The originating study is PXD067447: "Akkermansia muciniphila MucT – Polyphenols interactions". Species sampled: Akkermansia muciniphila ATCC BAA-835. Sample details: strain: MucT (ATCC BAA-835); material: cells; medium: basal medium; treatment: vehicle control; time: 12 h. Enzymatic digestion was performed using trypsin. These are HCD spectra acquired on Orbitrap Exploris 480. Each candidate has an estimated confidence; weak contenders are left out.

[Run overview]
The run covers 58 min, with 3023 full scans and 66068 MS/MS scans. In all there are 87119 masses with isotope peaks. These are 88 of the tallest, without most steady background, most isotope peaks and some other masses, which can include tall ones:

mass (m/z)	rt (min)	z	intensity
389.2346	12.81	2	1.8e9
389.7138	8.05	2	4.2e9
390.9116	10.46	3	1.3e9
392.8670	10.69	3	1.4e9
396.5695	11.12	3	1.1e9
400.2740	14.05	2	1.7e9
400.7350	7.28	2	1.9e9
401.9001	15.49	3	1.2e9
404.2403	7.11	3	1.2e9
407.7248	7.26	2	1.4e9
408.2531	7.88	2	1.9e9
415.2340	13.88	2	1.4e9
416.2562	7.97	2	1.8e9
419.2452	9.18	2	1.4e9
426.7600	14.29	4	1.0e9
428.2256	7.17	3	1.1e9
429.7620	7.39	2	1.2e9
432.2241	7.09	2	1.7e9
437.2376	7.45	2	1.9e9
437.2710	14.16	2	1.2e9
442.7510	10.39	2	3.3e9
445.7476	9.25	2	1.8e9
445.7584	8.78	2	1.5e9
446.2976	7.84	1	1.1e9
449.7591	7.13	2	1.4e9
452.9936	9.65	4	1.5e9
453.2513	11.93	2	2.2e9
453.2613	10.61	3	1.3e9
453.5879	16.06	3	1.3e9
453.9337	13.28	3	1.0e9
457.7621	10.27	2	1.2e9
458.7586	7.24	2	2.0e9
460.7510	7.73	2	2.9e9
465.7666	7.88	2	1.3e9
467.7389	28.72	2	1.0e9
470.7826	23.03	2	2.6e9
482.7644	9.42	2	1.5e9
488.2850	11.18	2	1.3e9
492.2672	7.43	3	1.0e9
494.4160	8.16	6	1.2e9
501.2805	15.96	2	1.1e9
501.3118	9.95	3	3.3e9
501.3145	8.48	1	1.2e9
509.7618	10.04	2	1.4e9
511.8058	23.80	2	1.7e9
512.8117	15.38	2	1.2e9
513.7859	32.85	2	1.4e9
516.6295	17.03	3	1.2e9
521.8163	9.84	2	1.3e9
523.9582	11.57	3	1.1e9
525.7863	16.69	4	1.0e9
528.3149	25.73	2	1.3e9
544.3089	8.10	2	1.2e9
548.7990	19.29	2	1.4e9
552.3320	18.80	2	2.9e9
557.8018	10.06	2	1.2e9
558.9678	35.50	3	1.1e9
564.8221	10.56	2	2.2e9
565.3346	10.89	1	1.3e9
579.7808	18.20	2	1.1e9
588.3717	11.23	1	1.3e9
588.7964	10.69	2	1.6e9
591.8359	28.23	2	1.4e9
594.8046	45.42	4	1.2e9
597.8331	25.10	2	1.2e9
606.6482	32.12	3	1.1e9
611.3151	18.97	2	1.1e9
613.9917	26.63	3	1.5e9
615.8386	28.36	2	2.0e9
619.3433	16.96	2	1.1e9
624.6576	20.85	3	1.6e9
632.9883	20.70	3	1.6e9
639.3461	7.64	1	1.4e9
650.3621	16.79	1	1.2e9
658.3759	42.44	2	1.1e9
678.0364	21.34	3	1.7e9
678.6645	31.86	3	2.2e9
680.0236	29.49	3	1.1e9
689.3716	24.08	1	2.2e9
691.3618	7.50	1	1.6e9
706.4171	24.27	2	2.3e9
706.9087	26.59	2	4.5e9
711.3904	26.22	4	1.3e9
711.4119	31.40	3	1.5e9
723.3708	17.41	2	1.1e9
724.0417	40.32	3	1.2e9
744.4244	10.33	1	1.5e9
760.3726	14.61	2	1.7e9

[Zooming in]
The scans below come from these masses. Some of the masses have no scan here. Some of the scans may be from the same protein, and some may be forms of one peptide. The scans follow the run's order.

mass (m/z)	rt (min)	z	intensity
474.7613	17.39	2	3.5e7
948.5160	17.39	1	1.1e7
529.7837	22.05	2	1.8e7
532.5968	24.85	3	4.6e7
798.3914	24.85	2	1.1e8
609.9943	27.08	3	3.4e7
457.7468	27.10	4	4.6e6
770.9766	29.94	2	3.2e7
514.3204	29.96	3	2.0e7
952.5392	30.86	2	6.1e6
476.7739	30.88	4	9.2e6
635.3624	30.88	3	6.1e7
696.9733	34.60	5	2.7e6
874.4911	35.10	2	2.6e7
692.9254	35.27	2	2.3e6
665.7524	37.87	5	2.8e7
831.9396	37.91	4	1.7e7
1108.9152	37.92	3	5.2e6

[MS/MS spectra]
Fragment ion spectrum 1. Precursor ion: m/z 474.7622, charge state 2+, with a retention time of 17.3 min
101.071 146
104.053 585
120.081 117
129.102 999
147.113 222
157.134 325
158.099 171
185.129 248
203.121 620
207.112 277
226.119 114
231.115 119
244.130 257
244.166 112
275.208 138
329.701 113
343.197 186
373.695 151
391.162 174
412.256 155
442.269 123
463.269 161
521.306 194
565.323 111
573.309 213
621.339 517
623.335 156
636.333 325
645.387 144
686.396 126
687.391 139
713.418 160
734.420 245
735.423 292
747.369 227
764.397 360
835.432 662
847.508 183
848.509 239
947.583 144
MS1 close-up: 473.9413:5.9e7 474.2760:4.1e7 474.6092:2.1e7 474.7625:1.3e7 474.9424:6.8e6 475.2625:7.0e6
First choice: IAQDFQVK
Conf.: confident
Ion assignments:
  147.113 y1 +K
  521.306 y4 +FQV
  636.333 y5 +D
  764.397 y6 +Q
  835.432 y7 +A
  185.129 b2 +IA
  129.102 y1-H2O
  747.369 y6-NH3
  373.695 y6-H2O^2+
  157.134 a2
  391.162 internal QDF
  101.071 imm(Q)
  120.081 imm(F)
Probably mixed in: MVDKVILGTGMKK (3+, m/z 473.94): b2 231.115, y2 275.208, y4 463.269, b5 573.309, y6 621.339, b6 686.396, y7 734.420, y8 847.508

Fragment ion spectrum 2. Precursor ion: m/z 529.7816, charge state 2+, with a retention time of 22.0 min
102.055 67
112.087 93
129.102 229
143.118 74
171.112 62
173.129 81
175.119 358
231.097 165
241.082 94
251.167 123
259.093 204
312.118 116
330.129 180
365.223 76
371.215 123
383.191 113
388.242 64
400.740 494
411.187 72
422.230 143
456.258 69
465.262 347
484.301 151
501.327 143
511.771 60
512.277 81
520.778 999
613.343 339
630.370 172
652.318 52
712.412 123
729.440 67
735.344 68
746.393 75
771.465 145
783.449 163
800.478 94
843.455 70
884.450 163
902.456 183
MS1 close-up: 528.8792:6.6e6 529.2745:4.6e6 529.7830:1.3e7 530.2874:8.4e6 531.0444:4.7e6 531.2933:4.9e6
First choice: EEAVELGRR
Conf.: confident
Ion assignments:
  175.119 y1 +R
  388.242 y3 +GR
  501.327 y4 +L
  251.167 y4^2+
  630.370 y5 +E
  729.440 y6 +V
  365.223 y6^2+
  800.478 y7 +A
  400.740 y7^2+
  465.262 y8^2+ +E
  259.093 b2 +EE
  330.129 b3 +A
  884.450 b8
  371.215 y3-NH3
  484.301 y4-NH3
  613.343 y5-NH3
  712.412 y6-NH3
  783.449 y7-NH3
  456.258 y8-H2O^2+
  241.082 b2-H2O
  312.118 b3-H2O
  411.187 b4-H2O
  102.055 a1
  231.097 a2
  520.778 precursor-H2O^2+
  143.118 internal AV-CO
  171.112 internal AV
  112.087 imm(R-NH3)

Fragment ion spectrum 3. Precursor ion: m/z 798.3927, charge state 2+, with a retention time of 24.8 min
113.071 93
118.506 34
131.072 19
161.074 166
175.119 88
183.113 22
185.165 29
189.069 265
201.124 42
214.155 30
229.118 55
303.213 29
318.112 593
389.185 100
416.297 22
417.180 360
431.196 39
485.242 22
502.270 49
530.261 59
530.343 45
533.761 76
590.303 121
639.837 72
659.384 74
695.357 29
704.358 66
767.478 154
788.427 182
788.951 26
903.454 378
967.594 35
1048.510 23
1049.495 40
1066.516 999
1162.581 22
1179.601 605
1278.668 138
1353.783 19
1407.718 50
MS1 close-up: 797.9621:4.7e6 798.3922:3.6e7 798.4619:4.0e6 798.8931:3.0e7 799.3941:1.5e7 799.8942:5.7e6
First choice: GMEVIYDEENLKR
Conf.: confident
Ion assignments:
  175.119 y1 +R
  303.213 y2 +K
  416.297 y3 +L
  530.343 y4 +N
  659.384 y5 +E
  788.427 y6 +E
  903.454 y7 +D
  1066.516 y8 +Y
  533.761 y8^2+
  1179.601 y9 +I
  590.303 y9^2+
  1278.668 y10 +V
  639.837 y10^2+
  1407.718 y11 +E
  704.358 y11^2+
  189.069 b2 +GM
  318.112 b3 +E
  417.180 b4 +V
  530.261 b5 +I
  1048.510 y8-H2O
  1049.495 y8-NH3
  1162.581 y9-NH3
  695.357 y11-H2O^2+
  161.074 a2
  389.185 a4
  502.270 a5
  201.124 internal EV-CO
  229.118 internal EV

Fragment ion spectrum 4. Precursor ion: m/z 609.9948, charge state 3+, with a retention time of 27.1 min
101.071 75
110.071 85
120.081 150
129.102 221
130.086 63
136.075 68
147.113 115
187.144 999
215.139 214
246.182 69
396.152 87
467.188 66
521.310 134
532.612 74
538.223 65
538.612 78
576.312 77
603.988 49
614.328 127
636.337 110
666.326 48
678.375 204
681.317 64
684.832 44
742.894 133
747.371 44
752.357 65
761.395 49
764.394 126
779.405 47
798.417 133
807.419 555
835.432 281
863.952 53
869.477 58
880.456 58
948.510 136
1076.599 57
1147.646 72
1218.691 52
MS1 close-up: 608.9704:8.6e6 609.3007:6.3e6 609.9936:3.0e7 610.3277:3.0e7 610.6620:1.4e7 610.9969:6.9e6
Against scan 1, this peptide measures about 879.45 Da heavier. Shared peaks include scan 1's y1, y4, y5, y6 and y7.
First choice: TIEEHAAKIAQDFQVK
Conf.: confident
Ion assignments:
  147.113 y1 +K
  246.182 y2 +V
  521.310 y4 +FQ
  636.337 y5 +D
  764.394 y6 +Q
  835.432 y7 +A
  948.510 y8 +I
  1076.599 y9 +K
  1147.646 y10 +A
  1218.691 y11 +A
  678.375 y12^2+ +H
  742.894 y13^2+ +E
  807.419 y14^2+ +E
  538.612 y14^3+
  863.952 y15^2+ +I
  576.312 y15^3+
  215.139 b2 +TI
  681.317 b6
  752.357 b7 +A
  880.456 b8 +K
  129.102 y1-H2O
  130.086 y1-NH3
  747.371 y6-NH3
  798.417 y14-H2O^2+
  187.144 a2
  603.988 precursor-H2O^3+
  396.152 internal EEH
  467.188 internal EEHA
  101.071 imm(Q)
  110.071 imm(H)
  120.081 imm(F)

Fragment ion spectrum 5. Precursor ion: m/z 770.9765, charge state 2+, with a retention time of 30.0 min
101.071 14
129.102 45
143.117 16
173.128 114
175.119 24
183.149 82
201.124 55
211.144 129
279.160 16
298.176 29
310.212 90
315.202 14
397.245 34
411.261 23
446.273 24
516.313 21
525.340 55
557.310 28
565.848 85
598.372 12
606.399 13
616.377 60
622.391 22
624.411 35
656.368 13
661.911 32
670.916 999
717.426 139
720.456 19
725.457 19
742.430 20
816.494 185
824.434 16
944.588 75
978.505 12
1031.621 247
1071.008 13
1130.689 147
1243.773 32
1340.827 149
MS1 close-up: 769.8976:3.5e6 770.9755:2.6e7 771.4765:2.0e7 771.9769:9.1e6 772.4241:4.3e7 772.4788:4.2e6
First choice: TVPIVSKVTGISLAR
Conf.: confident
Ion assignments:
  175.119 y1 +R
  446.273 y4 +SLA
  616.377 y6 +GI
  717.426 y7 +T
  816.494 y8 +V
  944.588 y9 +K
  1031.621 y10 +S
  516.313 y10^2+
  1130.689 y11 +V
  565.848 y11^2+
  1243.773 y12 +I
  622.391 y12^2+
  1340.827 y13 +P
  670.916 y13^2+
  720.456 y14^2+ +V
  201.124 b2 +TV
  298.176 b3 +P
  411.261 b4 +I
  725.457 b7 +VSK
  598.372 y6-H2O
  661.911 y13-H2O^2+
  173.128 a2
  183.149 internal PI-CO
  211.144 internal PI
  310.212 internal VPI
  315.202 internal VSK
  397.245 internal PIVS
  525.340 internal PIVSK
  624.411 internal PIVSKV

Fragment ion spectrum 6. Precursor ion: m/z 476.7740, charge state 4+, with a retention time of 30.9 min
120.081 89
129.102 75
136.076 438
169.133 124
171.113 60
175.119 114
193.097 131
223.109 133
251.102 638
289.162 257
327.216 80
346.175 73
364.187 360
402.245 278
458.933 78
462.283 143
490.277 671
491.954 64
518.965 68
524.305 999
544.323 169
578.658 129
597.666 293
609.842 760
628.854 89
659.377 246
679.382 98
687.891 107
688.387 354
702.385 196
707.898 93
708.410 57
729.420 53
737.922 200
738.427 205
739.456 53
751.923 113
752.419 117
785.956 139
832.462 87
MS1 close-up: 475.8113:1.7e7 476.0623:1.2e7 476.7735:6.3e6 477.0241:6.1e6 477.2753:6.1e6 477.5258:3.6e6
First choice: RIGYPVMVRPSFVLGGR
Conf.: confident
Ion assignments:
  175.119 y1 +R
  289.162 y3 +GG
  402.245 y4 +L
  832.462 y8
  544.323 y10^2+ +VR
  609.842 y11^2+ +M
  659.377 y12^2+ +V
  707.898 y13^2+ +P
  327.216 b3 +RIG
  490.277 b4 +Y
  628.854 b11^2+
  702.385 b12^2+ +F
  751.923 b13^2+ +V
  462.283 a4
  171.113 internal IG
  120.081 imm(F)
  136.076 imm(Y)
  752.419 b13^2+ iso1

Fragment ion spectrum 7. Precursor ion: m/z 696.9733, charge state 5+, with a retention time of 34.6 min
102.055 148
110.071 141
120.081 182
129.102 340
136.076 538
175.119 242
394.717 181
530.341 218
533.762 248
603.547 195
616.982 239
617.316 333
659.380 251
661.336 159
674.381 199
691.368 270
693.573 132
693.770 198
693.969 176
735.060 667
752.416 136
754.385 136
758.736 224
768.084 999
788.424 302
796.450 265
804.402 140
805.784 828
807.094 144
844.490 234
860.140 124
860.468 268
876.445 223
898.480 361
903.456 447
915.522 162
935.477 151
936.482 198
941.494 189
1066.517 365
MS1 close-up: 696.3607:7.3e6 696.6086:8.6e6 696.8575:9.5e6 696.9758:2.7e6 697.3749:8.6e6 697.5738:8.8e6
Compared with scan 3, this peptide measures about 1885.06 Da heavier. The peaks in common include scan 3's y1, y4, y5, y6, y7, y8 and y8^2+.
First choice: RIGYPVMVRPSFVLGGRGMEVIYDEENLKR
Conf.: fairly confident
Ion assignments:
  175.119 y1 +R
  530.341 y4 +NLK
  659.380 y5 +E
  788.424 y6 +E
  394.717 y6^2+
  903.456 y7 +D
  1066.517 y8 +Y
  533.762 y8^2+
  876.445 y14^2+
  735.060 b20^3+
  768.084 b21^3+ +V
  805.784 b22^3+ +I
  860.140 b23^3+ +Y
  898.480 b24^3+ +D
  941.494 b25^3+ +E
  693.573 precursor-NH3^5+
  102.055 imm(E)
  120.081 imm(F)
  136.076 imm(Y)
  693.770 precursor-NH3^5+ iso1
  693.969 precursor-NH3^5+ iso2
  860.468 b23^3+ iso1

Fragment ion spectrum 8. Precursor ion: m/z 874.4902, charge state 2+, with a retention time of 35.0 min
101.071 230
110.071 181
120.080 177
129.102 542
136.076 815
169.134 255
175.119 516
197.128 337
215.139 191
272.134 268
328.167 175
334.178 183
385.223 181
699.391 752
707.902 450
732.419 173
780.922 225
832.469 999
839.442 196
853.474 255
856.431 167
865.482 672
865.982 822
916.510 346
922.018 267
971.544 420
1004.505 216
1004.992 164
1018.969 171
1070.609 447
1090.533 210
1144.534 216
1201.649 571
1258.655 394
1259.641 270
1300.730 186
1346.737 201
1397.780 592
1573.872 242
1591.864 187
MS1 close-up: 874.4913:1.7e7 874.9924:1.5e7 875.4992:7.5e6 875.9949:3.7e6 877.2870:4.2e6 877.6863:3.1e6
Compared with scan 6, the neutral mass is about 156.10 Da lighter. The peaks in common include scan 6's y1, y8 and y13^2+. Moved by the same mass: scan 6's b4 to 334.178 (b3 here).
First choice: IGYPVMVRPSFVLGGR
Conf.: fairly confident
Ion assignments:
  175.119 y1 +R
  832.469 y8
  707.902 y13^2+
  334.178 b3 +IGY
  916.510 b8
  1346.737 b12
  1573.872 b15 +LGG
  272.134 y3-NH3
  385.223 y4-NH3
  971.544 y9-NH3
  1070.609 y10-NH3
  1201.649 y11-NH3
  1300.730 y12-NH3
  1397.780 y13-NH3
  699.391 y13-NH3^2+
  780.922 y14-NH3^2+
  865.482 precursor-H2O^2+
  865.982 precursor-NH3^2+
  169.134 internal PV-CO
  197.128 internal PV
  328.167 internal PVM
  120.080 imm(F)
  136.076 imm(Y)

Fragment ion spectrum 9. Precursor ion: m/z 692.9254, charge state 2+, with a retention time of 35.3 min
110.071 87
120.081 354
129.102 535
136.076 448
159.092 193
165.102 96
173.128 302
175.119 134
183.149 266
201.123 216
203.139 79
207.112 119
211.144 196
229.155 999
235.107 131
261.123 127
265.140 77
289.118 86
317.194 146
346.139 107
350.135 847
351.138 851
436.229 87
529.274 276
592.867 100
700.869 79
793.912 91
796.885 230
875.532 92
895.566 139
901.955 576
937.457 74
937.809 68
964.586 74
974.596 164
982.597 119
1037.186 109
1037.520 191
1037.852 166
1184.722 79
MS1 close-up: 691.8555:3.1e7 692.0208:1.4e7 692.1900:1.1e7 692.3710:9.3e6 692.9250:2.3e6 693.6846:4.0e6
Relative to scan 5, this peptide measures about 156.10 Da lighter. The peaks in common include that scan's b2. Moved by the same mass, divided by the ion's charge: scan 5's y10 to 875.532 (y9 here), y11 to 974.596 (y10 here), y13 to 1184.722 (y12 here), y13^2+ to 592.867 (y12^2+ here).
First choice: TVPIVSKVTGISLA
Conf.: leaning
Ion assignments:
  203.139 y2 +LA
  875.532 y9
  974.596 y10 +V
  1184.722 y12 +PI
  592.867 y12^2+
  201.123 b2 +TV
  982.597 b10
  964.586 b10-H2O
  173.128 a2

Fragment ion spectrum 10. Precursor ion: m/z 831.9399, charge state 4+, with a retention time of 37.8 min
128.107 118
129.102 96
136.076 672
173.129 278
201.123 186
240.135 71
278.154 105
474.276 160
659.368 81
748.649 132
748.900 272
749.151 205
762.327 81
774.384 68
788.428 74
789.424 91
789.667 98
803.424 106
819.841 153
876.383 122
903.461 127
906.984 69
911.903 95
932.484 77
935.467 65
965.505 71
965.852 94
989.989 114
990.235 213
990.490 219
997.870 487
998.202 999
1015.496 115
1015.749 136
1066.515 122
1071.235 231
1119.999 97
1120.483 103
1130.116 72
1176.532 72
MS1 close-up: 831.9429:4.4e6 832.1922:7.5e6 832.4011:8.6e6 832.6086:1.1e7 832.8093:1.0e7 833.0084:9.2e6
Relative to scan 7, this peptide measures about 156.10 Da lighter. The peaks in common include scan 7's y6, y7 and y8.
First choice: IGYPVMVRPSFVLGGRGMEVIYDEENLKR
Conf.: fairly confident
Ion assignments:
  788.428 y6
  903.461 y7 +D
  1066.515 y8 +Y
  989.989 y17^2+
  965.505 y25^3+
  997.870 y26^3+ +P
  748.649 y26^4+
  1071.235 y28^3+ +GY
  1130.116 b21^2+
  932.484 b25^3+
  136.076 imm(Y)
  748.900 y26^4+ iso1
  749.151 y26^4+ iso2
  990.490 y17^2+ iso1
  998.202 y26^3+ iso1

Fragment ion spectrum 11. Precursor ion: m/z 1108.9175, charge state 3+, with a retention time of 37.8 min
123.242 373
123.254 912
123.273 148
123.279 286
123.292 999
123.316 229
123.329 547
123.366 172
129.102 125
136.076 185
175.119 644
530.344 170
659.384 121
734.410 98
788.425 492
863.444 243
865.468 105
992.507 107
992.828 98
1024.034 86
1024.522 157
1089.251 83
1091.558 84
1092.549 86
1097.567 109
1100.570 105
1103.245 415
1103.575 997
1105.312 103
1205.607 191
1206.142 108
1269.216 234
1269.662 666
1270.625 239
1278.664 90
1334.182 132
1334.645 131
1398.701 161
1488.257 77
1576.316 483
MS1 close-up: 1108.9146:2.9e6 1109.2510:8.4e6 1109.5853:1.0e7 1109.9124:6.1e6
Against scan 7, this peptide measures about 156.10 Da lighter. The peaks in common include scan 7's y1, y4, y5 and y6.
First choice: IGYPVMVRPSFVLGGRGMEVIYDEENLKR
Conf.: tentative
Ion assignments:
  175.119 y1 +R
  530.344 y4 +NLK
  659.384 y5 +E
  788.425 y6 +E
  1278.664 y10
  1024.034 b19^2+
  1103.245 precursor-NH3^3+
  136.076 imm(Y)
  1103.575 precursor-NH3^3+ iso1

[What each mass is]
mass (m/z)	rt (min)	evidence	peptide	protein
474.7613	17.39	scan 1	IAQDFQVK	carB
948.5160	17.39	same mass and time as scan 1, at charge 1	IAQDFQVK	carB
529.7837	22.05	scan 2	EEAVELGRR	carB
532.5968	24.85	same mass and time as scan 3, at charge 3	GMEVIYDEENLKR	carB
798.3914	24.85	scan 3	GMEVIYDEENLKR	carB
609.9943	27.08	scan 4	TIEEHAAKIAQDFQVK	carB
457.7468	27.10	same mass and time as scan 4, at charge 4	TIEEHAAKIAQDFQVK	carB
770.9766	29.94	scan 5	TVPIVSKVTGISLAR	carB
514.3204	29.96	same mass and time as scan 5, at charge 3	TVPIVSKVTGISLAR	carB
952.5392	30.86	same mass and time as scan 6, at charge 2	RIGYPVMVRPSFVLGGR	carB
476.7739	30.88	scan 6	RIGYPVMVRPSFVLGGR	carB
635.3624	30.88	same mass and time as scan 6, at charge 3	RIGYPVMVRPSFVLGGR	carB
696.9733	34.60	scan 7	RIGYPVMVRPSFVLGGRGMEVIYDEENLKR	carB
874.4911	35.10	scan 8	IGYPVMVRPSFVLGGR	carB
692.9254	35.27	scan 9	TVPIVSKVTGISLA (uncertain)	carB, if the peptide is right
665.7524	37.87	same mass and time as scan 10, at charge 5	IGYPVMVRPSFVLGGRGMEVIYDEENLKR	carB
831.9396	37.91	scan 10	IGYPVMVRPSFVLGGRGMEVIYDEENLKR	carB
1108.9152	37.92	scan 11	IGYPVMVRPSFVLGGRGMEVIYDEENLKR (uncertain)	carB, if the peptide is right

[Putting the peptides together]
- Scans 1, 2, 3, 4, 5, 6, 7, 8 and 10: 9 peptides of Carbamoyl phosphate synthase large chain (carB, B2UPH5). These scans cover residues 692-729, 801-816 and 842-856 of its 1064 residues. Scans 9 and 11 may belong here too.